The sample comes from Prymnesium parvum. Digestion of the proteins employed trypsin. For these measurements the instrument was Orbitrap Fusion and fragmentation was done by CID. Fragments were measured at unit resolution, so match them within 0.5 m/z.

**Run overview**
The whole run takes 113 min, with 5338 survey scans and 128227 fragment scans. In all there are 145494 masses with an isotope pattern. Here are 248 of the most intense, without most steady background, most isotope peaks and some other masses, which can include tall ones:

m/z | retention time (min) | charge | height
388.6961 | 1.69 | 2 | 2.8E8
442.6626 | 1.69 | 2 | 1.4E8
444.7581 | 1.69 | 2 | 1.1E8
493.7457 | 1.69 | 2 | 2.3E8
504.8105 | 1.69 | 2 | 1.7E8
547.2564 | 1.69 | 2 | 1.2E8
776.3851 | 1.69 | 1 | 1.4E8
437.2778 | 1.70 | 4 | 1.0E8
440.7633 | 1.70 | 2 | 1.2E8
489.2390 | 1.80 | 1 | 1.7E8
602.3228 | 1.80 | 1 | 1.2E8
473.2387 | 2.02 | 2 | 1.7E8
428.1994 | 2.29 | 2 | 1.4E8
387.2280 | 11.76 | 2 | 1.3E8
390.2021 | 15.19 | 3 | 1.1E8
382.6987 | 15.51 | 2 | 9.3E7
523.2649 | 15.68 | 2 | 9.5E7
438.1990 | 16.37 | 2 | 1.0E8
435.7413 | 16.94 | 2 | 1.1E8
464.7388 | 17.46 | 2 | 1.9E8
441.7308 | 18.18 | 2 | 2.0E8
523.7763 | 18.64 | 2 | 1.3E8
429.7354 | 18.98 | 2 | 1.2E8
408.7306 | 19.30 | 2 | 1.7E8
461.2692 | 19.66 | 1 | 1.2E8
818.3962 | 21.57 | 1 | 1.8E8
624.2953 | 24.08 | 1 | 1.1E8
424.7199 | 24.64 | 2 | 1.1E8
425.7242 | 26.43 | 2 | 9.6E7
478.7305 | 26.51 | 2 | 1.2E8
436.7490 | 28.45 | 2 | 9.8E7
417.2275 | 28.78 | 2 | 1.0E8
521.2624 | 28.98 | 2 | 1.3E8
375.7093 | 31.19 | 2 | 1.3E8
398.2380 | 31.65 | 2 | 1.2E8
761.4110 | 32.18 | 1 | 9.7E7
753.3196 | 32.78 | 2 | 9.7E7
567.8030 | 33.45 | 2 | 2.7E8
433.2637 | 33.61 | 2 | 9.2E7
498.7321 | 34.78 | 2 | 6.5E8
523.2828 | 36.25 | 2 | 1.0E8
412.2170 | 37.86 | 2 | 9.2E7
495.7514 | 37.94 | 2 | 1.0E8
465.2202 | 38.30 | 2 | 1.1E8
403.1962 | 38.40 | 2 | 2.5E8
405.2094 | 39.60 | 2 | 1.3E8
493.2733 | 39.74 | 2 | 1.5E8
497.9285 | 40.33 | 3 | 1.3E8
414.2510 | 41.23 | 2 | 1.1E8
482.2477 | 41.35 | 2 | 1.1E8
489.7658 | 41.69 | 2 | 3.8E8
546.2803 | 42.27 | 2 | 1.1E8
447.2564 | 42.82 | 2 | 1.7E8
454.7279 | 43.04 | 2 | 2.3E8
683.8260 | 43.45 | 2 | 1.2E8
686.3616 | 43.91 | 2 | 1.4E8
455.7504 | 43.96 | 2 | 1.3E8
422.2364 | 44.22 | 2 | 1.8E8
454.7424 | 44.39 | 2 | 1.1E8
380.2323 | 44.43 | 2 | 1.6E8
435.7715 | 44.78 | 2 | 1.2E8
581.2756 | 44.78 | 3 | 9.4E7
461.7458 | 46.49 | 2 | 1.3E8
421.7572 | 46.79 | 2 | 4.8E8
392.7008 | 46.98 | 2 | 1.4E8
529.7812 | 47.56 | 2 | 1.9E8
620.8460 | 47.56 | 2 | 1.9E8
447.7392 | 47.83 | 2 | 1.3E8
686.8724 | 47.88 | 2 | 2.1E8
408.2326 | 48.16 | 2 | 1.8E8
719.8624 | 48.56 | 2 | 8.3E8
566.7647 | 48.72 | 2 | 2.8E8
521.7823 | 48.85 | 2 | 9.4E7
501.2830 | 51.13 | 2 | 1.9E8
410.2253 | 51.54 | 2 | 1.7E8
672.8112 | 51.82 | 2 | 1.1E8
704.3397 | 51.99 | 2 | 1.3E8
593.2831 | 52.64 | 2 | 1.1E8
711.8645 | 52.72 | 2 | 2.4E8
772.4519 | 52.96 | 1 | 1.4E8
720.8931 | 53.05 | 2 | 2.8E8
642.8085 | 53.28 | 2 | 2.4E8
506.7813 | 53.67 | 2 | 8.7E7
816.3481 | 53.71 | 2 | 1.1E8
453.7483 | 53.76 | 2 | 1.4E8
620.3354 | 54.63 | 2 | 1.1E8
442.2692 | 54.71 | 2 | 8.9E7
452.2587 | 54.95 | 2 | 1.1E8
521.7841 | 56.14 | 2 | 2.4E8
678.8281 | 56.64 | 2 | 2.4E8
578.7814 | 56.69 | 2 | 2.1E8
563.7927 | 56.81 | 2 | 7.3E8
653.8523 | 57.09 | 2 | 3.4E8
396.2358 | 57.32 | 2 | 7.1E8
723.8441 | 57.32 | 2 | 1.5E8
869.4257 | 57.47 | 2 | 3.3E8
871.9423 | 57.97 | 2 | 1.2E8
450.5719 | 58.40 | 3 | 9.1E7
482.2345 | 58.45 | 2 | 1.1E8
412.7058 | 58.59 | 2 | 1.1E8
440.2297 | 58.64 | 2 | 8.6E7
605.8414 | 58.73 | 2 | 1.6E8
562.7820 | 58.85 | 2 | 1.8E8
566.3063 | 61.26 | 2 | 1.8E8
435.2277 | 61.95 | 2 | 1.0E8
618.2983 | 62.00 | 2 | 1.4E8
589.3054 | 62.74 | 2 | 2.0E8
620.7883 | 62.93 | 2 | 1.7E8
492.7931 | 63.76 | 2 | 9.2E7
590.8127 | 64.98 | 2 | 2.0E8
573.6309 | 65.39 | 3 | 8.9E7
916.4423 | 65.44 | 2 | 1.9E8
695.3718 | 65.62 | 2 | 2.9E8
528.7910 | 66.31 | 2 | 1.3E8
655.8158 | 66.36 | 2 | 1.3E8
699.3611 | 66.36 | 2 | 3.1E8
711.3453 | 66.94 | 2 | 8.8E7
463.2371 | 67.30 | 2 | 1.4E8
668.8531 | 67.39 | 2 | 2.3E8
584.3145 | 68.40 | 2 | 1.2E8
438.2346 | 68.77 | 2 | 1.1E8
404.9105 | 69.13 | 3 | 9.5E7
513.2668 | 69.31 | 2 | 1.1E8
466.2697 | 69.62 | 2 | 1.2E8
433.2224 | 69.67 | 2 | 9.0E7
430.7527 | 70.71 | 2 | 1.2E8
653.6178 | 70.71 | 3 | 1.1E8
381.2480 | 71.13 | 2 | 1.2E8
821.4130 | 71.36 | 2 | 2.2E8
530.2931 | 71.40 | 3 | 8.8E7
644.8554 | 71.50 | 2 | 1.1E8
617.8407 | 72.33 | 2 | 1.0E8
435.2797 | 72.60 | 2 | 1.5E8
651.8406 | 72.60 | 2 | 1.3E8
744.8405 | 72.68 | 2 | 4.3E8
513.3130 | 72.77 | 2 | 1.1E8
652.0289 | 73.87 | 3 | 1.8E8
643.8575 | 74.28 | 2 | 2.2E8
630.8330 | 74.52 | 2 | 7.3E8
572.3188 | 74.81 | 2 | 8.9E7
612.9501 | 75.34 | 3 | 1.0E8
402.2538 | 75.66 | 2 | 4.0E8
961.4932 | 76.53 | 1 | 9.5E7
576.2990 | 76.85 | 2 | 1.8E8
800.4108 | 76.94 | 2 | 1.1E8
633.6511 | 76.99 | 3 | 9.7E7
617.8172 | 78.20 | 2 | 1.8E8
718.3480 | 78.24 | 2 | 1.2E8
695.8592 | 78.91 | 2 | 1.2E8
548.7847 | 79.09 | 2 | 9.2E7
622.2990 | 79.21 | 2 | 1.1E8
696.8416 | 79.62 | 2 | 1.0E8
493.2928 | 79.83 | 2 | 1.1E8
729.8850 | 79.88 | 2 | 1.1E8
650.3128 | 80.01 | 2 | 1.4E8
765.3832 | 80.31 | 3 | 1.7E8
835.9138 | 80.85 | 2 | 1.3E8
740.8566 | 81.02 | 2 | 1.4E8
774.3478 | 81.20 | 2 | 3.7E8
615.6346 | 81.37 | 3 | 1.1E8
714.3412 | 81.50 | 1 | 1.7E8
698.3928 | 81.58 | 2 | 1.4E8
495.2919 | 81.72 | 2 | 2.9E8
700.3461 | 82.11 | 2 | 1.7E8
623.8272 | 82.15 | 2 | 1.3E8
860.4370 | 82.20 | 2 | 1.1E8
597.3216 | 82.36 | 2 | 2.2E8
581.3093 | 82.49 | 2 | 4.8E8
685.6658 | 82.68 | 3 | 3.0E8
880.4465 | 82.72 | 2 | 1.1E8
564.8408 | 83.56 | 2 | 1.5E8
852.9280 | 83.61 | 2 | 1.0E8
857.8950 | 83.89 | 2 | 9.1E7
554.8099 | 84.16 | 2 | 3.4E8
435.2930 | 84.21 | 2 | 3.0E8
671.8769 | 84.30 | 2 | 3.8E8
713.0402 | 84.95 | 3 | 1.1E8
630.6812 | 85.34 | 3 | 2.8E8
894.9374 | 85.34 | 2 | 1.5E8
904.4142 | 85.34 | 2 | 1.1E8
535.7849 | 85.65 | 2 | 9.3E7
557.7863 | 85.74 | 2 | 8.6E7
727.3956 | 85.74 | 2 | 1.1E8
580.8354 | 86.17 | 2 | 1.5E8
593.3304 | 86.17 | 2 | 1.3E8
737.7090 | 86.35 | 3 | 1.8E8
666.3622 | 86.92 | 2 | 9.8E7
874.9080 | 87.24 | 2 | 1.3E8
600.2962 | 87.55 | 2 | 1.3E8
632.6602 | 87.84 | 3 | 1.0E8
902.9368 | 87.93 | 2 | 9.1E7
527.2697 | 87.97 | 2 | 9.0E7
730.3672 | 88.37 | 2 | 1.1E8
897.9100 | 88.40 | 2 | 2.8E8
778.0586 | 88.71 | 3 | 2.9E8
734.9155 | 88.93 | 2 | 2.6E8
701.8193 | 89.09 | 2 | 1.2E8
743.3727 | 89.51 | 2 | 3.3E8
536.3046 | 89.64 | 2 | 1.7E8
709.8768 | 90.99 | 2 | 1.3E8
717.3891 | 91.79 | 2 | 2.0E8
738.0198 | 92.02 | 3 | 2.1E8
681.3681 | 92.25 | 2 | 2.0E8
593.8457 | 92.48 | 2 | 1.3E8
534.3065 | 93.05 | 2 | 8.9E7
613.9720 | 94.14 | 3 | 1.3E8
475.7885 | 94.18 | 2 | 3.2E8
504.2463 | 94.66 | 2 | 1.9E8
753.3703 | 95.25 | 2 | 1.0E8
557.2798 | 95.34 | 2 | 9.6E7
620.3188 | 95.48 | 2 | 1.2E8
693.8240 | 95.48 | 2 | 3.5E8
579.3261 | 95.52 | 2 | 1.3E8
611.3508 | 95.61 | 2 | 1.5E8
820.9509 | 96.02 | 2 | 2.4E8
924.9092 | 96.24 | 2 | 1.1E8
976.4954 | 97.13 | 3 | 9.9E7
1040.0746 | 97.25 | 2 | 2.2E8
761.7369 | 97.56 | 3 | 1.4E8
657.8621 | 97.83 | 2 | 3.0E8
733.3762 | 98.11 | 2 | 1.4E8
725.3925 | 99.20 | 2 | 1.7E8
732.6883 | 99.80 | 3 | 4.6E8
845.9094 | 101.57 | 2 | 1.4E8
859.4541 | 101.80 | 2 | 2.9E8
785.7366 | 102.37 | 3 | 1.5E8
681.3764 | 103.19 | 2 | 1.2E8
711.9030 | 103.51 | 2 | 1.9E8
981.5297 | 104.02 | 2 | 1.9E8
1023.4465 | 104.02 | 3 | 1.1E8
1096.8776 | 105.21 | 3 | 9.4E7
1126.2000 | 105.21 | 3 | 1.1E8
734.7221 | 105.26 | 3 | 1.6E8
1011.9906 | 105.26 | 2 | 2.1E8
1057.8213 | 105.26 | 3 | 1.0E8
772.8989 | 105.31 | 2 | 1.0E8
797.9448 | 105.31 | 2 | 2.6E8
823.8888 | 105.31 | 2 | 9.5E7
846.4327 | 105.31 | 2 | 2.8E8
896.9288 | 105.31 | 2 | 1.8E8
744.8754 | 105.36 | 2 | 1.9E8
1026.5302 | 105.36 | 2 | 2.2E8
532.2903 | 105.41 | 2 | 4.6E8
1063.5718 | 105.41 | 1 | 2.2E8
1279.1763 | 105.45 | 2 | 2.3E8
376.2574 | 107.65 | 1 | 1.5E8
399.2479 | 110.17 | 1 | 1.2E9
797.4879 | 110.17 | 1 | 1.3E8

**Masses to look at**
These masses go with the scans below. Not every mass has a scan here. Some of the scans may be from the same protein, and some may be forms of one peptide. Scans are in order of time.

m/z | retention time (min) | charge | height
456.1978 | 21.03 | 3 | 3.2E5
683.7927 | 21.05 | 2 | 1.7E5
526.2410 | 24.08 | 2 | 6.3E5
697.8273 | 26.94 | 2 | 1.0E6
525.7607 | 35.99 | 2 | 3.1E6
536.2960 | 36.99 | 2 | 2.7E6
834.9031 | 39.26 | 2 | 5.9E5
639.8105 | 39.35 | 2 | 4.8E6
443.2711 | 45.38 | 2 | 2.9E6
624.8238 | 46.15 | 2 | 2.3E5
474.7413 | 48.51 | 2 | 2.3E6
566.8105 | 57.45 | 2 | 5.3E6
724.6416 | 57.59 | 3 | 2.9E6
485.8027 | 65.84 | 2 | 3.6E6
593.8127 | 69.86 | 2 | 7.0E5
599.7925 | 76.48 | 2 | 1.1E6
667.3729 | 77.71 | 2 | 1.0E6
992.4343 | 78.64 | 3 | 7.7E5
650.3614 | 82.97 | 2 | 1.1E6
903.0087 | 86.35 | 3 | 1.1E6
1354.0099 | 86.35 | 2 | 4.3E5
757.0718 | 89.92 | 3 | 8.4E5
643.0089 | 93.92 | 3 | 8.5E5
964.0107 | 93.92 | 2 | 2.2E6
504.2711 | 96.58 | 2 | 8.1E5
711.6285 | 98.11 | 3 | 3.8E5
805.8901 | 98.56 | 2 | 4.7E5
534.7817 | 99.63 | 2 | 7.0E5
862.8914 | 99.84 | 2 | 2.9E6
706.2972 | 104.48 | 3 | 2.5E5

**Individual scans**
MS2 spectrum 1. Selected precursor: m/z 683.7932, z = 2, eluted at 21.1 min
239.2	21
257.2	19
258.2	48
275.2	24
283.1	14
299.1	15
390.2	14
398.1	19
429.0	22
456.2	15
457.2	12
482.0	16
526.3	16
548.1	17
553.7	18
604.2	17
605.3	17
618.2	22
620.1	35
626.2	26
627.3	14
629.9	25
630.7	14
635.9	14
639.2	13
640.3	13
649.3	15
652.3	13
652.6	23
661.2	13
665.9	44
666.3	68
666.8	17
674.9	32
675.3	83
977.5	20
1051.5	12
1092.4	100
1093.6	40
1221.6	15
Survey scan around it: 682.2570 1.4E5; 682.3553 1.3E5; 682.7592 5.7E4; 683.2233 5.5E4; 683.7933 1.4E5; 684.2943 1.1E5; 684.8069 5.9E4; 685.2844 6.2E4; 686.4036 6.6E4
Identified fragments:
mz,ion
275.2,y2
390.2,y3
1051.5,y8
526.3,y8^2+
977.5,b8
1092.4,b9
257.2,y2-H2O
258.2,y2-NH3
675.3,parent-H2O^2+
1093.6,b9 isotope
Possible identities:
1. DAENFREDDQK, very likely
Protein: Heat shock protein 70 (AB1Y20_019117, A0AB34JRJ2)

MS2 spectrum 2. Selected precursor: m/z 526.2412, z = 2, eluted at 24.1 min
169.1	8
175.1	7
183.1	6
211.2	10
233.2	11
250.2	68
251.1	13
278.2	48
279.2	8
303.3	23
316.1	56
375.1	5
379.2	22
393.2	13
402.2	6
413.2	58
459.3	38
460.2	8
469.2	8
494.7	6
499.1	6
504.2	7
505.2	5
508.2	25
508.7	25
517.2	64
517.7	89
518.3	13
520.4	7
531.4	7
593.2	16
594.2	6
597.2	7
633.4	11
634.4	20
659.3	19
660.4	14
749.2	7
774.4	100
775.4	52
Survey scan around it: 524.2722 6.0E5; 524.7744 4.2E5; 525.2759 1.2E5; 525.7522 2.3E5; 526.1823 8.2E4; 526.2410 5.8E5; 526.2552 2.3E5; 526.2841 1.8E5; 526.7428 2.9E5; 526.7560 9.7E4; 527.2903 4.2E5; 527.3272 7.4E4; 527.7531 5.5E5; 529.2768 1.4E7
Identified fragments:
mz,ion
175.1,y1
303.3,y2
402.2,y3
459.3,y4
659.3,y6
774.4,y7
469.2,y8^2+
278.2,b2
393.2,b3
593.2,b5
749.2,b7
375.1,b3-H2O
504.2,b4-H2O
250.2,a2
517.7,parent-H2O^2+
460.2,y4 isotope
594.2,b5 isotope
775.4,y7 isotope
Possible identities:
1. NYDEAGVQR, near certain
Protein: COP9 signalosome complex subunit 2 (AB1Y20_011105, A0AB34ILM0)

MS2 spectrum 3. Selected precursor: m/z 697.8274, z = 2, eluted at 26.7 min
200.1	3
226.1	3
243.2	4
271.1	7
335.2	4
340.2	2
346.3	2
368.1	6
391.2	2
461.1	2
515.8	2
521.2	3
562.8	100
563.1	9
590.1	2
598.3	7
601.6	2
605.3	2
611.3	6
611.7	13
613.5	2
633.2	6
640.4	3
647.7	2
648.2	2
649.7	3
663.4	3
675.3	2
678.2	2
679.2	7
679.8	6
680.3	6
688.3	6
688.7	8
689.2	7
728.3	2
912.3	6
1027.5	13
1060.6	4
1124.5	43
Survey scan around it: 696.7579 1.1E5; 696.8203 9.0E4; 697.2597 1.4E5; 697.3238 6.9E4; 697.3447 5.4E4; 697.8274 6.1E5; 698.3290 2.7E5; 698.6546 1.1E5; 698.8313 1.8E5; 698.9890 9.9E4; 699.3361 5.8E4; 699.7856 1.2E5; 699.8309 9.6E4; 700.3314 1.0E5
Identified fragments:
mz,ion
1027.5,y9
1124.5,y10
562.8,y10^2+
598.3,y11^2+
200.1,b3
271.1,b4
368.1,b5
912.3,y8-H2O
243.2,a4
340.2,a5
688.7,parent-H2O^2+
Possible identities:
1. AGAAPPPAEEEEAR, very likely
Protein: Acyl-CoA oxidase/dehydrogenase middle domain-containing protein (AB1Y20_018283, A0AB34JNF1)

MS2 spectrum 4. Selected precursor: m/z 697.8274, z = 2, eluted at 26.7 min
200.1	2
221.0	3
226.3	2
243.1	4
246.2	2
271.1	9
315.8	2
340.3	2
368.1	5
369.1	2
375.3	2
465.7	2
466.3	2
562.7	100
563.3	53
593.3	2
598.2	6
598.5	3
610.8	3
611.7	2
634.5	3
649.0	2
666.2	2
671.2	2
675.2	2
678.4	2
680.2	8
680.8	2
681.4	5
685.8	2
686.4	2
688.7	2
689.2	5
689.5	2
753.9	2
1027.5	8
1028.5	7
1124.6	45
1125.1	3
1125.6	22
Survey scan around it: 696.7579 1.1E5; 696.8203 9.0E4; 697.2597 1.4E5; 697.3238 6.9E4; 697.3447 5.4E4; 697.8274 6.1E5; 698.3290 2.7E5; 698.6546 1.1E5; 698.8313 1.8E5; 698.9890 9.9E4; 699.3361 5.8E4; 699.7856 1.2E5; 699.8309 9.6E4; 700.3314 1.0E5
Same precursor as scan 3 and at about the same time. The peaks in common include that scan's b4, b5, y9, y10, y10^2+ and y11^2+.
Identified fragments:
mz,ion
246.2,y2
375.3,y3
1027.5,y9
1124.6,y10
562.7,y10^2+
598.2,y11^2+
271.1,b4
368.1,b5
243.1,a4
340.3,a5
1028.5,y9 isotope
Possible identities:
1. AGAAPPPAEEEEAR, near certain
Protein: Acyl-CoA oxidase/dehydrogenase middle domain-containing protein (AB1Y20_018283, A0AB34JNF1)

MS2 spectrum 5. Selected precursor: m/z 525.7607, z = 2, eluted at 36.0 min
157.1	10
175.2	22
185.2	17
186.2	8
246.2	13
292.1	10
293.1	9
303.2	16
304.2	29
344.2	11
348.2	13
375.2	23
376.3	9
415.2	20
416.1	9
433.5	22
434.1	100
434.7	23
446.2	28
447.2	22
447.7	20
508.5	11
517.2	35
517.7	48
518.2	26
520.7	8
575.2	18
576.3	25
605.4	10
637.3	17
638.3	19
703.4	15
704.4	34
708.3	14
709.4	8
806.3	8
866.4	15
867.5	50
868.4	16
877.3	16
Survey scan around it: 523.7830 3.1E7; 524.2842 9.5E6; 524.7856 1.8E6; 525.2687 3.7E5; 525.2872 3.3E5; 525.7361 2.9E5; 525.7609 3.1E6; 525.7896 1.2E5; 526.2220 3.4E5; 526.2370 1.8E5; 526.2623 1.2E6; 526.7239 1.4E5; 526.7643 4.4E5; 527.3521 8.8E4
Identified fragments:
mz,ion
175.2,y1
304.2,y2
375.2,y3
446.2,y4
575.2,y5
703.4,y6
866.4,y7
434.1,y7^2+
185.2,b2
348.2,b3
605.4,b5
157.1,a2 or y1-H2O
517.2,parent-H2O^2+
517.7,parent-NH3^2+
Possible identities:
1. ALYQEAAER, near certain
Protein: Acyl-CoA oxidase/dehydrogenase middle domain-containing protein (AB1Y20_018283, A0AB34JNF1)

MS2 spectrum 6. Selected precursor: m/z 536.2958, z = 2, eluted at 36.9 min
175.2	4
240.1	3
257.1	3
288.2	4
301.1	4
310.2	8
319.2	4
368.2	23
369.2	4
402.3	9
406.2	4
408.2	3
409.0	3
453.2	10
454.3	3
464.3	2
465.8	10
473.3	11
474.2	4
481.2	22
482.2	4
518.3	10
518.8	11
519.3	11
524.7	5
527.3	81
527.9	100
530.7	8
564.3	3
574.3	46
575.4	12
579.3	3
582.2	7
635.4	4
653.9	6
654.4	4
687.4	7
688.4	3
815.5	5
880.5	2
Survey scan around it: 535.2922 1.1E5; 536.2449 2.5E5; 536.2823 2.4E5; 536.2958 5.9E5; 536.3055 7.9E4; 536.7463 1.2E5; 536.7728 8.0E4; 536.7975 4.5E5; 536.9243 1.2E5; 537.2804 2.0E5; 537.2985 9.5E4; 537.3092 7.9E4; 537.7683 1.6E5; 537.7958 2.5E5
Identified fragments:
mz,ion
175.2,y1
288.2,y2
402.3,y3
473.3,y4
574.3,y5
687.4,y6
815.5,y7
408.2,y7^2+
257.1,b2
240.1,b2-NH3
368.2,b3-NH3
481.2,b4-NH3
880.5,b8-NH3
527.3,parent-H2O^2+
369.2,b3-NH3 isotope
474.2,y4 isotope
482.2,b4-NH3 isotope
575.4,y5 isotope
688.4,y6 isotope
Possible identities:
1. QQQITANLR, near certain
Protein: cGMP-dependent protein kinase (AB1Y20_003056, A0AB34JCB7)

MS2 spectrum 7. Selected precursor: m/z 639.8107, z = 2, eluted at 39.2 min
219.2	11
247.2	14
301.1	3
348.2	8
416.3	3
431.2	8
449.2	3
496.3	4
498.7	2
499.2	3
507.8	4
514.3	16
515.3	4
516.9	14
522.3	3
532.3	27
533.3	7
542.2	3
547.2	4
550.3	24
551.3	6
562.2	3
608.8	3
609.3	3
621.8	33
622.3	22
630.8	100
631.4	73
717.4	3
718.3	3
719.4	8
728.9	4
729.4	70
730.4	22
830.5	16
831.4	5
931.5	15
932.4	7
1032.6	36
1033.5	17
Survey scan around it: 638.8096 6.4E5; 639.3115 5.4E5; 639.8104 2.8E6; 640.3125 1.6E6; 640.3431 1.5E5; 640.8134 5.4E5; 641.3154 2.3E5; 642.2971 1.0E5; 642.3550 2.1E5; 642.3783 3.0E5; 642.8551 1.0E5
Identified fragments:
mz,ion
301.1,y3
416.3,y4
729.4,y7
830.5,y8
931.5,y9
1032.6,y10
516.9,y10^2+
247.2,b2
348.2,b3
449.2,b4
550.3,b5
507.8,y10-H2O^2+
431.2,b4-H2O
532.3,b5-H2O
219.2,a2
522.3,a5
630.8,parent-H2O^2+
551.3,b5 isotope
730.4,y7 isotope
831.4,y8 isotope
932.4,y9 isotope
1033.5,y10 isotope
Possible identities:
1. VFTTTPESDGPK, near certain
Protein: cGMP-dependent protein kinase (AB1Y20_003056, A0AB34JCB7)

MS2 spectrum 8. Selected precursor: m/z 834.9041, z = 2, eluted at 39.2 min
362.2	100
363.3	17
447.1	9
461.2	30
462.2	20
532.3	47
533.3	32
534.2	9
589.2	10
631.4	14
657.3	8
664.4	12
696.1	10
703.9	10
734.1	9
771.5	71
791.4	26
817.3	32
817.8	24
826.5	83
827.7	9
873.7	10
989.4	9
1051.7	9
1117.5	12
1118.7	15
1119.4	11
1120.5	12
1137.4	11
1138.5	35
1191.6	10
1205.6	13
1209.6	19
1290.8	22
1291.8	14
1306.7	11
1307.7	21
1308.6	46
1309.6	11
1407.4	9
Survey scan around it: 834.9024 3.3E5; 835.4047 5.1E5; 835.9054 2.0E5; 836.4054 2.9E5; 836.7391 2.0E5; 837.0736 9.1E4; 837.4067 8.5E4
Identified fragments:
mz,ion
362.2,y3
461.2,y4
532.3,y5
631.4,y6
1117.5,y10
703.9,y13^2+
1137.4,b10
1307.7,b12
447.1,b4-H2O
1120.5,b10-NH3
363.3,y3 isotope
Possible identities:
1. VYTTSEDNQVAVTNK, near certain
Protein: Heat shock protein 70 (AB1Y20_019117, A0AB34JRJ2)

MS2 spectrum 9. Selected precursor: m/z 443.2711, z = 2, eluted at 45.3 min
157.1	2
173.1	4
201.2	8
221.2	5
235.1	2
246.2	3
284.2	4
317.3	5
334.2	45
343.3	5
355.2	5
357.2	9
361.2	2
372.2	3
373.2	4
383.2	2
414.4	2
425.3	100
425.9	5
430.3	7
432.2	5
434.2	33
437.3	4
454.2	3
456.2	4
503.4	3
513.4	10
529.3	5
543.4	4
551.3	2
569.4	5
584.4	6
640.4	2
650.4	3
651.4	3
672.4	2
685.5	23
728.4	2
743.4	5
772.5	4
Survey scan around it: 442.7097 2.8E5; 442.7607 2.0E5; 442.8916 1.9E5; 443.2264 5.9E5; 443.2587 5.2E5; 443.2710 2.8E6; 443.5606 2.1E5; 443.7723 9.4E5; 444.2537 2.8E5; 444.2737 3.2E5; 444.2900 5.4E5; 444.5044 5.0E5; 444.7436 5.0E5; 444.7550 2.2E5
Identified fragments:
mz,ion
357.2,y3
513.4,y5
584.4,y6
685.5,y7
343.3,y7^2+
772.5,y8
201.2,b2
373.2,b4
430.3,b5
529.3,b6
334.2,y7-H2O^2+
284.2,b3-H2O
355.2,b4-H2O
173.1,a2
434.2,parent-H2O^2+
Possible identities:
1. LSTAGVPLK, near certain
Protein: DOMON domain-containing protein (AB1Y20_015661, A0AB34K0V8)

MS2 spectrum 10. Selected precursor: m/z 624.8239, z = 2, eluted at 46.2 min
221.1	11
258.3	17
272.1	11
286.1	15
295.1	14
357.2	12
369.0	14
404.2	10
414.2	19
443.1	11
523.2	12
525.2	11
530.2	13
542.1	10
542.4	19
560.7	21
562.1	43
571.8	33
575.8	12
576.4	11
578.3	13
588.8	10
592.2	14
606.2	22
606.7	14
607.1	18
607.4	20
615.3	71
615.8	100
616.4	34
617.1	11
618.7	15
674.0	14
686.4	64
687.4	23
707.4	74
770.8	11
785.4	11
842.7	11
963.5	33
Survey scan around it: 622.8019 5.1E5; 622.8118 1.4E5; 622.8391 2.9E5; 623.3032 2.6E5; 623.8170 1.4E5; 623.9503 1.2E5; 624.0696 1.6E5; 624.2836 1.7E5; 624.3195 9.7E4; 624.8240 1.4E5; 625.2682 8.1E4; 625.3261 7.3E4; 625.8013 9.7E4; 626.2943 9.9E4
Identified fragments:
mz,ion
272.1,y2
523.2,y5
707.4,y7
963.5,y10
286.1,b2
357.2,b3
414.2,b4
525.2,b5-NH3
258.3,a2
615.8,parent-H2O^2+
Possible identities:
1. WVAGQPSPGPPR, near certain
Protein: NADP-dependent oxidoreductase domain-containing protein (AB1Y20_020868, A0AB34JYN8)

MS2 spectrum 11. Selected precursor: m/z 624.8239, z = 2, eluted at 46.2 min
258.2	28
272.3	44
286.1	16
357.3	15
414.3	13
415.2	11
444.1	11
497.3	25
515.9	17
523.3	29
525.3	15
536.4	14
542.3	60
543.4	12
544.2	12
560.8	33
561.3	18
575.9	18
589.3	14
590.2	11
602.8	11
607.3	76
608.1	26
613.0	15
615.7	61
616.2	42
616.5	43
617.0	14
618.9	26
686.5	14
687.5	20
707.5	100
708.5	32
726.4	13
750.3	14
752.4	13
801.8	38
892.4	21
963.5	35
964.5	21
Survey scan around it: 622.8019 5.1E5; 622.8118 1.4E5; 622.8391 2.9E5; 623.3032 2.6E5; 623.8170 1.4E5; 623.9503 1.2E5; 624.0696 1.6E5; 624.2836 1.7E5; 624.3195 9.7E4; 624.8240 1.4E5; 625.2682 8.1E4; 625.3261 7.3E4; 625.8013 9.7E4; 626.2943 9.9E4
The same precursor as scan 10 and at about the same time. The peaks in common include that scan's b2, b3, b4, y2, y5, y7 and y10.
Identified fragments:
mz,ion
272.3,y2
523.3,y5
707.5,y7
892.4,y9
963.5,y10
286.1,b2
357.3,b3
414.3,b4
542.3,b5
726.4,b7
525.3,b5-NH3
258.2,a2
615.7,parent-H2O^2+
543.4,b5 isotope
708.5,y7 isotope
964.5,y10 isotope
Possible identities:
1. WVAGQPSPGPPR, near certain
Protein: NADP-dependent oxidoreductase domain-containing protein (AB1Y20_020868, A0AB34JYN8)

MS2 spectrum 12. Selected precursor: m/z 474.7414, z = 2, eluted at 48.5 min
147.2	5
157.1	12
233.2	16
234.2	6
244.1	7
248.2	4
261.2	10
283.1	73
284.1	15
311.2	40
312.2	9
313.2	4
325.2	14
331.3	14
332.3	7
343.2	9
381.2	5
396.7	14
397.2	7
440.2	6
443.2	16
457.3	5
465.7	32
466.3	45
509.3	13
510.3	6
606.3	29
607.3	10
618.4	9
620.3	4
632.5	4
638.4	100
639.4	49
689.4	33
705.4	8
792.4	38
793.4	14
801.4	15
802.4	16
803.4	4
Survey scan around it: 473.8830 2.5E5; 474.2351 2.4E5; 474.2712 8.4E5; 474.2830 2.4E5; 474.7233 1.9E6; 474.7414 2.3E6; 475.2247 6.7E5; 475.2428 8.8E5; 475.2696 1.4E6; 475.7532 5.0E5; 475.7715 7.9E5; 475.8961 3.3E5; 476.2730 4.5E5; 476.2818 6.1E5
Identified fragments:
mz,ion
147.2,y1
606.3,y6
705.4,y7
792.4,y8
396.7,y8^2+
157.1,b2
244.1,b3
343.2,b4
802.4,b9
325.2,b4-H2O
618.4,a7
465.7,parent-H2O^2+
607.3,y6 isotope
793.4,y8 isotope
803.4,b9 isotope
Possible identities:
1. GVSVGDMGVK, very likely
Protein: Acyl-CoA oxidase/dehydrogenase middle domain-containing protein (AB1Y20_018283, A0AB34JNF1)

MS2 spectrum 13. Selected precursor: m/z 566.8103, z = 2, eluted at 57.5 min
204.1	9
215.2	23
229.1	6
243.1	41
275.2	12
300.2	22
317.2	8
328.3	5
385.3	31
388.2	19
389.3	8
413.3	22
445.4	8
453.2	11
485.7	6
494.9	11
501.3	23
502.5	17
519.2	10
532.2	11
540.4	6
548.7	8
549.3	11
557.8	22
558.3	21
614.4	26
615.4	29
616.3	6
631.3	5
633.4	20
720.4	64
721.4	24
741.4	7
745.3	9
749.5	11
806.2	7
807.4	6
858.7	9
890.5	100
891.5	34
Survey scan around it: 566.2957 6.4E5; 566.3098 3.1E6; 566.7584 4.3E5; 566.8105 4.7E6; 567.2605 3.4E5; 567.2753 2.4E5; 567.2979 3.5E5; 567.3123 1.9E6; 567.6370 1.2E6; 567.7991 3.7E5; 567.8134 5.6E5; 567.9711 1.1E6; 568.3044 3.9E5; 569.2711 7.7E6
Identified fragments:
mz,ion
204.1,y2
317.2,y3
388.2,y4
445.4,y5
532.2,y6
633.4,y7
720.4,y8
890.5,y10
243.1,b2
300.2,b3
413.3,b4
745.3,b8
615.4,y7-H2O
501.3,y11-H2O^2+
215.2,a2
385.3,a4
557.8,parent-H2O^2+
721.4,y8 isotope
891.5,y10 isotope
Possible identities:
1. LEGLSTSGALGK, near certain
Protein: DOMON domain-containing protein (AB1Y20_015661, A0AB34K0V8)

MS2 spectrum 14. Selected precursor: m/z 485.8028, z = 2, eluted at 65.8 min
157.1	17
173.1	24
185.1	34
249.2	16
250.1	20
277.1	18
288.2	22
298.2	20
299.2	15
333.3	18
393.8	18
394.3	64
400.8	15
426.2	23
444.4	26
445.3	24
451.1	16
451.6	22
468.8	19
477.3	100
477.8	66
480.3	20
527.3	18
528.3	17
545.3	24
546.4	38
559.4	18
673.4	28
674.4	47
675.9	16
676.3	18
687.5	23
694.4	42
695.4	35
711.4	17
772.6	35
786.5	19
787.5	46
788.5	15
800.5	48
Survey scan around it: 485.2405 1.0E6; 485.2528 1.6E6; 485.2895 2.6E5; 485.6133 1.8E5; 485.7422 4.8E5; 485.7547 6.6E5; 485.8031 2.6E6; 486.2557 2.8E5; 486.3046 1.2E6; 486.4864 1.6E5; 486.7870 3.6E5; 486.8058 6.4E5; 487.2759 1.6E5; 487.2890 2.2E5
Identified fragments:
mz,ion
288.2,y2
444.4,y4
545.3,y5
673.4,y6
786.5,y7
393.8,y7^2+
185.1,b2
298.2,b3
426.2,b4
527.3,b5
157.1,a2 or y1-H2O
Possible identities:
1. ALLQTGVLR, near certain
Protein: Acyl-CoA oxidase/dehydrogenase middle domain-containing protein (AB1Y20_018283, A0AB34JNF1)

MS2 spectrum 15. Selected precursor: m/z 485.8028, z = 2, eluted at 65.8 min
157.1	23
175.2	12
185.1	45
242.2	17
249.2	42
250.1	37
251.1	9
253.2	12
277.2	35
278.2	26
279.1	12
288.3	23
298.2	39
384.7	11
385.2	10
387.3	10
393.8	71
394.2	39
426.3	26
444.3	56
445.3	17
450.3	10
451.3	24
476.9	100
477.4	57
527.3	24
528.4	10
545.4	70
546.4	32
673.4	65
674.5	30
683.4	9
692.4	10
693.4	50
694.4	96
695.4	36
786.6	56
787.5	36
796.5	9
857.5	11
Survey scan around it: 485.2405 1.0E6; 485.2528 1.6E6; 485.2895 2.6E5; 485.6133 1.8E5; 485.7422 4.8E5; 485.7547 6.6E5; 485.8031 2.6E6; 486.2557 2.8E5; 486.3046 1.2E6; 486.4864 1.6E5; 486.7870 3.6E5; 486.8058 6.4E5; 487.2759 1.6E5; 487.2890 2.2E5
Same precursor as scan 14 and at about the same time. Shared peaks include that scan's b4, b5, y2, y4, y5, y6, y7 and y7^2+.
Identified fragments:
mz,ion
175.2,y1
288.3,y2
387.3,y3
444.3,y4
545.4,y5
673.4,y6
786.6,y7
393.8,y7^2+
450.3,y8^2+
185.1,b2
298.2,b3
426.3,b4
527.3,b5
683.4,b7
796.5,b8
157.1,a2 or y1-H2O
476.9,parent-H2O^2+
445.3,y4 isotope
546.4,y5 isotope
674.5,y6 isotope
787.5,y7 isotope
Possible identities:
1. ALLQTGVLR, near certain
Protein: Acyl-CoA oxidase/dehydrogenase middle domain-containing protein (AB1Y20_018283, A0AB34JNF1)

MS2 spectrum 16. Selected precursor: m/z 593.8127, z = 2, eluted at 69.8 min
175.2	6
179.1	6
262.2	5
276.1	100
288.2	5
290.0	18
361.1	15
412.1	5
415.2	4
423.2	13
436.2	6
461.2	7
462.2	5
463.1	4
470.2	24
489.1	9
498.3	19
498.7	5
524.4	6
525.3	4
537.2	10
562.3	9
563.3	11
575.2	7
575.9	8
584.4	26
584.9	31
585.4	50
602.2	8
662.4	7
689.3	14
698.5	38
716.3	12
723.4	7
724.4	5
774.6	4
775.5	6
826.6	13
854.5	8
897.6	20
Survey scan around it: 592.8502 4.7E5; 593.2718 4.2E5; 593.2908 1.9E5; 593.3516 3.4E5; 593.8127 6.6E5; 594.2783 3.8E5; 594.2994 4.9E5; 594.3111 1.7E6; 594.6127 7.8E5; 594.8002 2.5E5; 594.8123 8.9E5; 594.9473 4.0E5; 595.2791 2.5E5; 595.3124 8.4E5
Identified fragments:
mz,ion
175.2,y1
288.2,y2
498.3,y4
698.5,y6
826.6,y7
897.6,y8
290.0,b2
361.1,b3
489.1,b4
602.2,b5
689.3,b6
262.2,a2
461.2,a4
584.9,parent-H2O^2+
Possible identities:
1. C(cam)EAQLSPLLR, near certain
Protein: Acyl-CoA oxidase/dehydrogenase middle domain-containing protein (AB1Y20_018283, A0AB34JNF1)

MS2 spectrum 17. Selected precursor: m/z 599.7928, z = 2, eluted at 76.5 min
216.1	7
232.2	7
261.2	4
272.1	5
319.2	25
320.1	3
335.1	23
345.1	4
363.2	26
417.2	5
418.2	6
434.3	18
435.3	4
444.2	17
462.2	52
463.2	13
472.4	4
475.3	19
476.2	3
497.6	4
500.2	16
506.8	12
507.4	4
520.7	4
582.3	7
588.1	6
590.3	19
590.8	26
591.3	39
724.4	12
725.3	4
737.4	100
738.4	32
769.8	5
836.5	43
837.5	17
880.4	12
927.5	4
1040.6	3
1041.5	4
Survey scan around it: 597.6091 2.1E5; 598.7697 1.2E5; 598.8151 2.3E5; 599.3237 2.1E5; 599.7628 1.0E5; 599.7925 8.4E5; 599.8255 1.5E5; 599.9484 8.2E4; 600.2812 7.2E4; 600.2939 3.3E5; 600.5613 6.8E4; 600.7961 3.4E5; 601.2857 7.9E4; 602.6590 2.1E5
Identified fragments:
mz,ion
232.2,y2
319.2,y3
418.2,y4
475.3,y5
590.3,y6
737.4,y7
836.5,y8
1040.6,y10
520.7,y10^2+
216.1,b3
363.2,b4
462.2,b5
724.4,b7
880.4,b9
345.1,b4-H2O
444.2,b5-H2O
335.1,a4
434.3,a5
590.8,parent-H2O^2+
463.2,b5 isotope
476.2,y5 isotope
725.3,b7 isotope
738.4,y7 isotope
837.5,y8 isotope
Possible identities:
1. TGGFVFDGVSGR, near certain
Protein: Uncharacterized protein (AB1Y20_018079, A0AB34JPX7)

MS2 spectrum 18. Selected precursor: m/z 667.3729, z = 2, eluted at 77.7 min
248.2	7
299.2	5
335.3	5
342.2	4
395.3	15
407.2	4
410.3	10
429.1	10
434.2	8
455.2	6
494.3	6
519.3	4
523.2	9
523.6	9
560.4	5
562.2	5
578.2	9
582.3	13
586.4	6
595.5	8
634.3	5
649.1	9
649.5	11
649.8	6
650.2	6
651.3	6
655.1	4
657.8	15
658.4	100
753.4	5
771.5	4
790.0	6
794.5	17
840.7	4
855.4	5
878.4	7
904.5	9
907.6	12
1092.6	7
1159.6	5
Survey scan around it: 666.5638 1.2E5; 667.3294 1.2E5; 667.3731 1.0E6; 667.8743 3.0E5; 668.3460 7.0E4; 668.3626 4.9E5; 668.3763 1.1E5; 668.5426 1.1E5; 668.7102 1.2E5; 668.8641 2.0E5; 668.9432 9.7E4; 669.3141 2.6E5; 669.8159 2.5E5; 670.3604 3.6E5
Identified fragments:
mz,ion
248.2,y2
395.3,y3
494.3,y4
595.5,y5
794.5,y7
907.6,y8
1092.6,y10
299.2,b3
410.3,b4-NH3
523.2,b5-NH3
658.4,parent-H2O^2+
Possible identities:
1. QLGQLQATVFTK, near certain
Protein: COP9 signalosome complex subunit 2 (AB1Y20_011105, A0AB34ILM0)

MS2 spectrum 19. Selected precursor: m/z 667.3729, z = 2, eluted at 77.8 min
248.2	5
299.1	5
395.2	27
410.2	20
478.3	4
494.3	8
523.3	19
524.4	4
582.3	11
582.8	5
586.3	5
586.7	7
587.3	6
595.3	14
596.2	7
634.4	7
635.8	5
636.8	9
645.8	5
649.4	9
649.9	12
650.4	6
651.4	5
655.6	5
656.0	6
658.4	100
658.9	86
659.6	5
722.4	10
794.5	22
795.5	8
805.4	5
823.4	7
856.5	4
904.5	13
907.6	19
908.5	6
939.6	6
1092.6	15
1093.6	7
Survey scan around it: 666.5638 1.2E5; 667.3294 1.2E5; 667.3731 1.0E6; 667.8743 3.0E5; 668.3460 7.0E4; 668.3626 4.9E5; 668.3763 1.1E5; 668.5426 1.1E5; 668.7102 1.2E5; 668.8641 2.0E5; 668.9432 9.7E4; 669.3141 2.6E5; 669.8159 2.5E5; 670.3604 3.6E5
Same precursor as scan 18 and at about the same time. Shared peaks include scan 18's b3, y2, y3, y4, y5, y7, y8 and y10.
Identified fragments:
mz,ion
248.2,y2
395.2,y3
494.3,y4
595.3,y5
794.5,y7
907.6,y8
1092.6,y10
299.1,b3
939.6,b9
649.4,y6-NH3
410.2,b4-NH3
523.3,b5-NH3
722.4,b7-NH3
823.4,b8-NH3
658.4,parent-H2O^2+
524.4,b5-NH3 isotope
596.2,y5 isotope
795.5,y7 isotope
908.5,y8 isotope
1093.6,y10 isotope
Possible identities:
1. QLGQLQATVFTK, near certain
Protein: COP9 signalosome complex subunit 2 (AB1Y20_011105, A0AB34ILM0)

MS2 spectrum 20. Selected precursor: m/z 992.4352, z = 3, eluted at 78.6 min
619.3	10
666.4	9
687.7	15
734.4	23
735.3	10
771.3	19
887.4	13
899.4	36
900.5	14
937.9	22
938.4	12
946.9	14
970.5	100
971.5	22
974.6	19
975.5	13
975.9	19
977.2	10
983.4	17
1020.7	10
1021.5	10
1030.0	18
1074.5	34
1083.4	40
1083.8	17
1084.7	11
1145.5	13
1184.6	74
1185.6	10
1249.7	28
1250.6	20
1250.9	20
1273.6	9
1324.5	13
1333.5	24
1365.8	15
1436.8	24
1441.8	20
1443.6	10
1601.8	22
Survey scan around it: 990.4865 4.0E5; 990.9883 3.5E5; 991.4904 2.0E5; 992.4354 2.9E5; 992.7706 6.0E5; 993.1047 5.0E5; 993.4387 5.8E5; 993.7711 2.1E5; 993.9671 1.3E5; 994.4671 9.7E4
Identified fragments:
mz,ion
771.3,y6
899.4,y7
970.5,y8
1083.4,y9
1184.6,y10
1441.8,y13
1601.8,y14
1074.5,b11
1145.5,b12
1273.6,b13
946.9,b19^2+
1333.5,b26^2+
1020.7,y19-H2O^2+
887.4,b18-H2O^2+
937.9,b19-H2O^2+
900.5,y7 isotope
971.5,y8 isotope
1185.6,y10 isotope
Possible identities:
1. GNGHC(cam)FGTSGVAQTC(cam)SGLTLAQDC(cam)SVYK, very likely
Protein: DOMON domain-containing protein (AB1Y20_015661, A0AB34K0V8)

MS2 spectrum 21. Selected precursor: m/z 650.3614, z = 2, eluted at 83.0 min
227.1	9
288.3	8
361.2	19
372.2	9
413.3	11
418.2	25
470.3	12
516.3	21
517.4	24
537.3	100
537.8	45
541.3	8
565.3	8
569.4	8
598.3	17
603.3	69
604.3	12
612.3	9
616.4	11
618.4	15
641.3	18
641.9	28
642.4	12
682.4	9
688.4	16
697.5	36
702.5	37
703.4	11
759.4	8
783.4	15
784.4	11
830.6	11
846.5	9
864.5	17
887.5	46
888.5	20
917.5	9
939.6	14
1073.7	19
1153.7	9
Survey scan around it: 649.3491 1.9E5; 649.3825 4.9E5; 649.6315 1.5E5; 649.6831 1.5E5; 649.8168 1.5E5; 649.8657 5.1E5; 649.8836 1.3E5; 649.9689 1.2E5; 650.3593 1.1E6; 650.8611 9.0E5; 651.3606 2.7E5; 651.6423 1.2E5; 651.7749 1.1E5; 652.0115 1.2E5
Identified fragments:
mz,ion
361.2,y3
418.2,y4
517.4,y5
618.4,y6
846.5,y8
917.5,y9
565.3,y11^2+
569.4,b6
682.4,b7
783.4,b8
939.6,b10
864.5,b9-H2O
541.3,a6
641.3,parent-H2O^2+
Possible identities:
1. AVVLADLTVGGER, near certain
Protein: Acyl-CoA oxidase/dehydrogenase middle domain-containing protein (AB1Y20_018283, A0AB34JNF1)

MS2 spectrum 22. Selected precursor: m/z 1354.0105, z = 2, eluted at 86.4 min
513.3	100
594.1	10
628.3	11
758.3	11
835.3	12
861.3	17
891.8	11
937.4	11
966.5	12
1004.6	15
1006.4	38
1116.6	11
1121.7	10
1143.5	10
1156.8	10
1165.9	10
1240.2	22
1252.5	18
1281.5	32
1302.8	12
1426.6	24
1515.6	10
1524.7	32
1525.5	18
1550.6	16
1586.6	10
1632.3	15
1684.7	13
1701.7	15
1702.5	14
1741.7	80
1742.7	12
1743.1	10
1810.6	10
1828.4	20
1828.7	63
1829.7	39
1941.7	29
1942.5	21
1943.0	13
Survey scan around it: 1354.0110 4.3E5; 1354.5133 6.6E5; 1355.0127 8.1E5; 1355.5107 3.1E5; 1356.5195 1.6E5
Identified fragments:
mz,ion
513.3,y5
628.3,y6
1006.4,y10
1121.7,y11
1281.5,y12
1524.7,y14
1684.7,y15
1741.7,y16
1828.7,y17
1941.7,y18
594.1,b5
966.5,b9
1426.6,b13
1586.6,b14
1701.7,b15
758.3,y7-NH3
861.3,b8-H2O
1525.5,y14 isotope
1742.7,y16 isotope
1829.7,y17 isotope
Possible identities:
1. AC(cam)SDC(cam)TALSGC(cam)GWC(cam)DGSSFDPSGPR, near certain
Protein: DOMON domain-containing protein (AB1Y20_015661, A0AB34K0V8)

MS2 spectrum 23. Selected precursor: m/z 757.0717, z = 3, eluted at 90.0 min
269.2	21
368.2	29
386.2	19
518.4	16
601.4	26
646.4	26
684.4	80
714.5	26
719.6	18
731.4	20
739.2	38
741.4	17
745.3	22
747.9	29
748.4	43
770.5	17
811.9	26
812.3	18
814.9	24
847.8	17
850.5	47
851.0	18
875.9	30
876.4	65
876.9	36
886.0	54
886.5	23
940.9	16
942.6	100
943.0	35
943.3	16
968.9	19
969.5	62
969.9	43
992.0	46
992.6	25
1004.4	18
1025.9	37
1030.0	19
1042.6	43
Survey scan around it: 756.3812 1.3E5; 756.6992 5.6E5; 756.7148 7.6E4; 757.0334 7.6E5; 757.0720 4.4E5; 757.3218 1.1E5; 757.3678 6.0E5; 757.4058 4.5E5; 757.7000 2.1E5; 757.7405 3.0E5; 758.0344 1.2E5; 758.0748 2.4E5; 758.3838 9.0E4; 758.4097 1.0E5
Identified fragments:
mz,ion
814.9,y15^2+
850.5,y16^2+
886.0,y17^2+
942.6,y18^2+
992.0,y19^2+
1042.6,y20^2+
386.2,b4
876.9,b18^2+
1004.4,b20^2+
269.2,b3-H2O
368.2,b4-H2O
Possible identities:
1. NATVIAADSGGLQQIEALRVDK, very likely
Protein: cGMP-dependent protein kinase (AB1Y20_003056, A0AB34JCB7)

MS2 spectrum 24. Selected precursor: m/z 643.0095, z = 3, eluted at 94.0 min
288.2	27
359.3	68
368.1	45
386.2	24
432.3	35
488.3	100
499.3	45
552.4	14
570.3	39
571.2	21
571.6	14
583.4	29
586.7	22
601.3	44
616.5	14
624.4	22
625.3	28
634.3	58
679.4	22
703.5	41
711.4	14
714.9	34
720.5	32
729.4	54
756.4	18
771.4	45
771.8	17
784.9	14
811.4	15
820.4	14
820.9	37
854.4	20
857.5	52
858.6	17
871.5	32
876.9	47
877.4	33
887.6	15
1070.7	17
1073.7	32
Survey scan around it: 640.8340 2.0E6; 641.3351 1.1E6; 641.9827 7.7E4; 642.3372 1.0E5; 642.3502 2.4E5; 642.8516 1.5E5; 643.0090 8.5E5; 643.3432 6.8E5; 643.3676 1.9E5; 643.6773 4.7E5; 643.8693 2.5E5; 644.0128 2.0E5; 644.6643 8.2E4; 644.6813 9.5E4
Against scan 23, this peptide measures about 342.19 Da lighter. Shared peaks include scan 23's b4 and b18^2+. Shifted by that mass, divided by the ion's charge: scan 23's y16^2+ to 679.4 (y13^2+ here), y17^2+ to 714.9 (y14^2+ here), y18^2+ to 771.4 (y15^2+ here), y20^2+ to 871.5 (y17^2+ here).
Identified fragments:
mz,ion
288.2,y2
359.3,y3
488.3,y4
601.3,y5
729.4,y6
857.5,y7
586.7,y11^2+
679.4,y13^2+
714.9,y14^2+
771.4,y15^2+
871.5,y17^2+
386.2,b4
499.3,b5
570.3,b6
756.4,b8
1070.7,b12
720.5,b15^2+
784.9,b16^2+
820.4,b17^2+
876.9,b18^2+
583.4,y5-H2O
552.4,b6-H2O
624.4,b7-NH3
811.4,b17-H2O^2+
711.4,y6-H2O or b15-H2O^2+
858.6,y7 isotope
Possible identities:
1. NATVIAADSGGLQQIEALR, near certain
Protein: cGMP-dependent protein kinase (AB1Y20_003056, A0AB34JCB7)

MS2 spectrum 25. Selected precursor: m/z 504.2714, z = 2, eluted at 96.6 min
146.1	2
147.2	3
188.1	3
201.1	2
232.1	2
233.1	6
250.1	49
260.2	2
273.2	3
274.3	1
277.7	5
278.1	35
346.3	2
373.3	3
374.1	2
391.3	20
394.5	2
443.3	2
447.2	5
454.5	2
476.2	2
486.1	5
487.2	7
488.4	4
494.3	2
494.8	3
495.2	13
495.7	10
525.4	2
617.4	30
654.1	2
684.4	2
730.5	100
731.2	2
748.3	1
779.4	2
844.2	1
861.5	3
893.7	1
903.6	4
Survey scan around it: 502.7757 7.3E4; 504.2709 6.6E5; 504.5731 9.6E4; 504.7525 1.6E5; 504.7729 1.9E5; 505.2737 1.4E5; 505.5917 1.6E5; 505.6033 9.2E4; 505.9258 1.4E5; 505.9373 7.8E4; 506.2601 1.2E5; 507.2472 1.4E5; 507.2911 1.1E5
Identified fragments:
mz,ion
147.2,y1
617.4,y5
730.5,y6
447.2,y7^2+
278.1,b2
391.3,b3
861.5,b7
731.2,b6-NH3
250.1,a2
495.2,parent-H2O^2+
Possible identities:
1. NYIEDLLK, near certain
Protein: COP9 signalosome complex subunit 2 (AB1Y20_011105, A0AB34ILM0)

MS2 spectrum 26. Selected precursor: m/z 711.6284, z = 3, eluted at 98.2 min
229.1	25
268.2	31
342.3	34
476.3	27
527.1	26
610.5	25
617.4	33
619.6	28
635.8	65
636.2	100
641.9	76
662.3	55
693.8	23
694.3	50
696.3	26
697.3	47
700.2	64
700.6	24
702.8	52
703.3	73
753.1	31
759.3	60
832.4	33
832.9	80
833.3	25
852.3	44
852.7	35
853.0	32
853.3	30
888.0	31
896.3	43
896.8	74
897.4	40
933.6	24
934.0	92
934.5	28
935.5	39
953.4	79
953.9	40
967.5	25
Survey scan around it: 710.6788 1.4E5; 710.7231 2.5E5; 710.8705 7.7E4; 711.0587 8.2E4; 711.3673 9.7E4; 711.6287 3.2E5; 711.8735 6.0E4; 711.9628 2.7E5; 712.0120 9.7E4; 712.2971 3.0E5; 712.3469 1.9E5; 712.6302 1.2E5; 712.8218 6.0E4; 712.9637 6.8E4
Identified fragments:
mz,ion
527.1,y9^2+
641.9,y11^2+
832.4,y14^2+
896.8,y15^2+
635.8,y16^3+
229.1,b2
342.3,b3
617.4,b5
Possible identities:
1. DILQM(ox)SFDDGSHMAC(cam)SFR, very likely
Protein: DOMON domain-containing protein (AB1Y20_015661, A0AB34K0V8)

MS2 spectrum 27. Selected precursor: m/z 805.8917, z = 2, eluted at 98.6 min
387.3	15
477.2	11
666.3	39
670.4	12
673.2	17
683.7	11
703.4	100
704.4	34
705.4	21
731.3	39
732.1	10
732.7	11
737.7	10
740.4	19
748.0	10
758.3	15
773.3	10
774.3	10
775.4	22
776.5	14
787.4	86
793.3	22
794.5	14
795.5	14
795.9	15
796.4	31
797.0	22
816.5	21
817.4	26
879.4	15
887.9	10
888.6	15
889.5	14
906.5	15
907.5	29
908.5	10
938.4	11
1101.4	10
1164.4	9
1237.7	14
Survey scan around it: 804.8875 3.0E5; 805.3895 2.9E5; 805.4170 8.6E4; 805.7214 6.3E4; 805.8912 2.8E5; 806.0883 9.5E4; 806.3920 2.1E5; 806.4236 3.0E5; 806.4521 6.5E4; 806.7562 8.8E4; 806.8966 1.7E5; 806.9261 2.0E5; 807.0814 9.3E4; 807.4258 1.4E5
Identified fragments:
mz,ion
673.2,y6
907.5,y8
740.4,y13^2+
775.4,b7
938.4,b8
758.3,b7-NH3
796.4,parent-H2O^2+
776.5,b7 isotope
908.5,y8 isotope
Possible identities:
1. MRDTAEAYLGQEVK, likely
Protein: Heat shock protein 70 (AB1Y20_019117, A0AB34JRJ2), if the peptide is right

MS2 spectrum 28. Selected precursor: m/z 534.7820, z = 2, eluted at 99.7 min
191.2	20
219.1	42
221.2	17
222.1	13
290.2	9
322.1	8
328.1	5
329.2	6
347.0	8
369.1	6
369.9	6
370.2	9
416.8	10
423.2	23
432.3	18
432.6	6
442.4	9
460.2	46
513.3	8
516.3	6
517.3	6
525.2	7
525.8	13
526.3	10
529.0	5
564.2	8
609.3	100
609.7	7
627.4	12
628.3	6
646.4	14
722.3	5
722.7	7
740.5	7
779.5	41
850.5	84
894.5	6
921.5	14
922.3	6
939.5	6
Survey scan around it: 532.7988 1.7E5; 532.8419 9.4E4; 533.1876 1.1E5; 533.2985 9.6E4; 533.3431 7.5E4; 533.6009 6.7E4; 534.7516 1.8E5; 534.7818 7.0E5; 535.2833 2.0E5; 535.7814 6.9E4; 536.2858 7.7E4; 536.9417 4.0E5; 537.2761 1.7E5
Identified fragments:
mz,ion
322.1,y2
423.2,y3
609.3,y4
722.3,y5
779.5,y6
850.5,y7
921.5,y8
219.1,b2
290.2,b3
347.0,b4
460.2,b5
646.4,b6
894.5,b8
416.8,y7-H2O^2+
329.2,b4-H2O
442.4,b5-H2O
191.2,a2
432.3,a5
525.8,parent-H2O^2+
Possible identities:
1. FAAGLWTFR, near certain
Protein: DOMON domain-containing protein (AB1Y20_015661, A0AB34K0V8)

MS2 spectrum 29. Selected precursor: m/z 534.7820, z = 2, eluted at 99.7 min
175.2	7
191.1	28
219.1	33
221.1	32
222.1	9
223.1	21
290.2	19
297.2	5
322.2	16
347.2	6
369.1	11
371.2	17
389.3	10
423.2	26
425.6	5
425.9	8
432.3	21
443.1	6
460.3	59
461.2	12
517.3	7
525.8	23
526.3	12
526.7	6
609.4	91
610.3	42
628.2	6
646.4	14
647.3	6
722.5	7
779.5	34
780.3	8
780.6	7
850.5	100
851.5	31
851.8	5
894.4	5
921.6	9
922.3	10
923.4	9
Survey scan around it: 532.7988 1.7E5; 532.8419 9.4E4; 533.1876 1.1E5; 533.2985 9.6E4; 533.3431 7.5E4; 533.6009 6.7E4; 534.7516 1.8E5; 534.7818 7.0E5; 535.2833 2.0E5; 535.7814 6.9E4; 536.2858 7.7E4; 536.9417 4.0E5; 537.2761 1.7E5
The same precursor as scan 28 and at about the same time. Recurring here: that scan's b8, y2, y3, y4, y5, y6, y7 and y8.
Identified fragments:
mz,ion
175.2,y1
322.2,y2
423.2,y3
609.4,y4
722.5,y5
779.5,y6
850.5,y7
425.9,y7^2+
921.6,y8
219.1,b2
290.2,b3
347.2,b4
460.3,b5
646.4,b6
894.4,b8
628.2,b6-H2O
191.1,a2
432.3,a5
525.8,parent-H2O^2+
461.2,b5 isotope
610.3,y4 isotope
647.3,b6 isotope
851.5,y7 isotope
Possible identities:
1. FAAGLWTFR, near certain
Protein: DOMON domain-containing protein (AB1Y20_015661, A0AB34K0V8)

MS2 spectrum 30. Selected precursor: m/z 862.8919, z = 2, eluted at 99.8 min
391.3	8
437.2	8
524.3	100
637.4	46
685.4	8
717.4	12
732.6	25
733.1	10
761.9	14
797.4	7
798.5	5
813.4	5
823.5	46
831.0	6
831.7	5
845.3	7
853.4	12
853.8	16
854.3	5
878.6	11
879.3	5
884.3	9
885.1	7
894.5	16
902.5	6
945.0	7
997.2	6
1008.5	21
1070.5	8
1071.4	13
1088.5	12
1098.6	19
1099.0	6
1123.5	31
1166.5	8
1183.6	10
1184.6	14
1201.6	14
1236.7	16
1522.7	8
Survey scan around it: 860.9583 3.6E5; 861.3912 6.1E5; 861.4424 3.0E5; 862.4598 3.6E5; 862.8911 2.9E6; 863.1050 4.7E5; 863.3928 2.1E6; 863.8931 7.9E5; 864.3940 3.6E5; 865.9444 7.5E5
Identified fragments:
mz,ion
437.2,y3
524.3,y4
637.4,y5
823.5,y6
894.5,y7
1008.5,y8
1123.5,y9
1236.7,y10
761.9,y13^2+
717.4,b7
902.5,b9
1088.5,b10
1201.6,b11
813.4,b8-H2O
884.3,b9-H2O
1070.5,b10-H2O
1071.4,b10-NH3
1183.6,b11-H2O
1184.6,b11-NH3
853.8,parent-H2O^2+
Possible identities:
1. TTGNDLDNAWISFDR, near certain
Protein: Acyl-CoA oxidase/dehydrogenase middle domain-containing protein (AB1Y20_018283, A0AB34JNF1)

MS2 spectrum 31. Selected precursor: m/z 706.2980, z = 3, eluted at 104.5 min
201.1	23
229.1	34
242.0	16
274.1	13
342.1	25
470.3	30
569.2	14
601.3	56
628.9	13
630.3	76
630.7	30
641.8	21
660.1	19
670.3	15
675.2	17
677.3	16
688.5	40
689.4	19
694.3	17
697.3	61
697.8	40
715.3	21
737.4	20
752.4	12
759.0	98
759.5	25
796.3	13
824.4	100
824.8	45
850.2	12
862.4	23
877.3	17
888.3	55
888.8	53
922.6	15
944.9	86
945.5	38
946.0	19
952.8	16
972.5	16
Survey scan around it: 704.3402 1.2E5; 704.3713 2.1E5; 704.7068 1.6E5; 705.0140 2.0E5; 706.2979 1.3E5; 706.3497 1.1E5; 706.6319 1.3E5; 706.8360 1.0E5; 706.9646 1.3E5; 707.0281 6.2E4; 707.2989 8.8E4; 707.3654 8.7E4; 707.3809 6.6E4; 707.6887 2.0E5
Relative to scan 26, this peptide measures about 15.99 Da lighter. Recurring here: that scan's b2, b3 and y11^2+. Moved by the same mass, divided by the ion's charge: that scan's b5 to 601.3, y14^2+ to 824.4, y16^3+ to 630.3.
Identified fragments:
mz,ion
569.2,y4
641.8,y11^2+
715.3,y12^2+
759.0,y13^2+
824.4,y14^2+
888.3,y15^2+
944.9,y16^2+
630.3,y16^3+
229.1,b2
342.1,b3
470.3,b4
601.3,b5
688.5,b6
670.3,b6-H2O
201.1,a2
689.4,b6 isotope
Possible identities:
1. DILQMSFDDGSHMAC(cam)SFR, very likely
Protein: DOMON domain-containing protein (AB1Y20_015661, A0AB34K0V8)

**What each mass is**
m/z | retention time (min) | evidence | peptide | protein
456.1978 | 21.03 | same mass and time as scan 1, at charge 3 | DAENFREDDQK | Heat shock protein 70 (A0AB34JRJ2)
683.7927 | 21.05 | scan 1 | DAENFREDDQK | Heat shock protein 70 (A0AB34JRJ2)
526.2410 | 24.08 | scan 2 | NYDEAGVQR | COP9 signalosome complex subunit 2 (A0AB34ILM0)
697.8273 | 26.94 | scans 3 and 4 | AGAAPPPAEEEEAR | Acyl-CoA oxidase/dehydrogenase middle domain-containing protein (A0AB34JNF1)
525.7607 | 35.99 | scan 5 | ALYQEAAER | Acyl-CoA oxidase/dehydrogenase middle domain-containing protein (A0AB34JNF1)
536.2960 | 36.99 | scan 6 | QQQITANLR | cGMP-dependent protein kinase (A0AB34JCB7)
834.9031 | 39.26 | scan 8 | VYTTSEDNQVAVTNK | Heat shock protein 70 (A0AB34JRJ2)
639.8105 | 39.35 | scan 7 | VFTTTPESDGPK | cGMP-dependent protein kinase (A0AB34JCB7)
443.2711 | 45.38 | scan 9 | LSTAGVPLK | DOMON domain-containing protein (A0AB34K0V8)
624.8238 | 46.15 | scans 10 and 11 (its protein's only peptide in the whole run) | WVAGQPSPGPPR | NADP-dependent oxidoreductase domain-containing protein (A0AB34JYN8) (rests on one peptide)
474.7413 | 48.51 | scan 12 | GVSVGDMGVK | Acyl-CoA oxidase/dehydrogenase middle domain-containing protein (A0AB34JNF1)
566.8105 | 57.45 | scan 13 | LEGLSTSGALGK | DOMON domain-containing protein (A0AB34K0V8)
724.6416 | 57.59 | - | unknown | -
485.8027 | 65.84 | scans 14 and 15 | ALLQTGVLR | Acyl-CoA oxidase/dehydrogenase middle domain-containing protein (A0AB34JNF1)
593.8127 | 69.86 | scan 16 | C(cam)EAQLSPLLR | Acyl-CoA oxidase/dehydrogenase middle domain-containing protein (A0AB34JNF1)
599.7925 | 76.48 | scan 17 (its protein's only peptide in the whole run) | TGGFVFDGVSGR | Uncharacterized protein (A0AB34JPX7) (rests on one peptide)
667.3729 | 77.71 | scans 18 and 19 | QLGQLQATVFTK | COP9 signalosome complex subunit 2 (A0AB34ILM0)
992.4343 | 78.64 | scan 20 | GNGHC(cam)FGTSGVAQTC(cam)SGLTLAQDC(cam)SVYK | DOMON domain-containing protein (A0AB34K0V8)
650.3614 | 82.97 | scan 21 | AVVLADLTVGGER | Acyl-CoA oxidase/dehydrogenase middle domain-containing protein (A0AB34JNF1)
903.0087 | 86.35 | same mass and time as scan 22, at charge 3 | AC(cam)SDC(cam)TALSGC(cam)GWC(cam)DGSSFDPSGPR | DOMON domain-containing protein (A0AB34K0V8)
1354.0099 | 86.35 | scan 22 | AC(cam)SDC(cam)TALSGC(cam)GWC(cam)DGSSFDPSGPR | DOMON domain-containing protein (A0AB34K0V8)
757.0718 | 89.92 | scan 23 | NATVIAADSGGLQQIEALRVDK | cGMP-dependent protein kinase (A0AB34JCB7)
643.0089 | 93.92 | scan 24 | NATVIAADSGGLQQIEALR | cGMP-dependent protein kinase (A0AB34JCB7)
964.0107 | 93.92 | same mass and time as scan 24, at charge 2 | NATVIAADSGGLQQIEALR | cGMP-dependent protein kinase (A0AB34JCB7)
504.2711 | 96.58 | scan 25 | NYIEDLLK | COP9 signalosome complex subunit 2 (A0AB34ILM0)
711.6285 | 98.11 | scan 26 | DILQM(ox)SFDDGSHMAC(cam)SFR | DOMON domain-containing protein (A0AB34K0V8)
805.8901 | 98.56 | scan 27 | MRDTAEAYLGQEVK (uncertain) | Heat shock protein 70 (A0AB34JRJ2), if the peptide is right
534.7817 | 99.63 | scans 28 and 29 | FAAGLWTFR | DOMON domain-containing protein (A0AB34K0V8)
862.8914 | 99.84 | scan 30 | TTGNDLDNAWISFDR | Acyl-CoA oxidase/dehydrogenase middle domain-containing protein (A0AB34JNF1)
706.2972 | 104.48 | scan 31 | DILQMSFDDGSHMAC(cam)SFR | DOMON domain-containing protein (A0AB34K0V8)

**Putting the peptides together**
- Scans 1 and 8: 2 peptides of Heat shock protein 70 (AB1Y20_019117, A0AB34JRJ2). These scans cover residues 438-452 and 531-541 of its 643 residues. Scan 27 may belong here too.
- Scans 2, 18, 19 and 25: 3 peptides of COP9 signalosome complex subunit 2 (AB1Y20_011105, A0AB34ILM0). These scans cover residues 282-290, 363-370 and 448-459 of its 461 residues.
- Scans 3, 4, 5, 12, 14, 15, 16, 21 and 30: 7 peptides of Acyl-CoA oxidase/dehydrogenase middle domain-containing protein (AB1Y20_018283, A0AB34JNF1). These scans cover residues 65-73, 192-204, 223-247, 334-342, 353-362 and 445-458 of its 507 residues.
- Scans 6, 7, 23 and 24: 4 peptides of cGMP-dependent protein kinase (AB1Y20_003056, A0AB34JCB7). These scans cover residues 60-71, 199-207 and 294-315 of its 680 residues.
- Scans 9, 13, 20, 22, 26, 28, 29 and 31: 6 peptides of DOMON domain-containing protein (AB1Y20_015661, A0AB34K0V8). These scans cover residues 30-54, 142-159, 246-282, 378-386 and 434-445 of its 501 residues.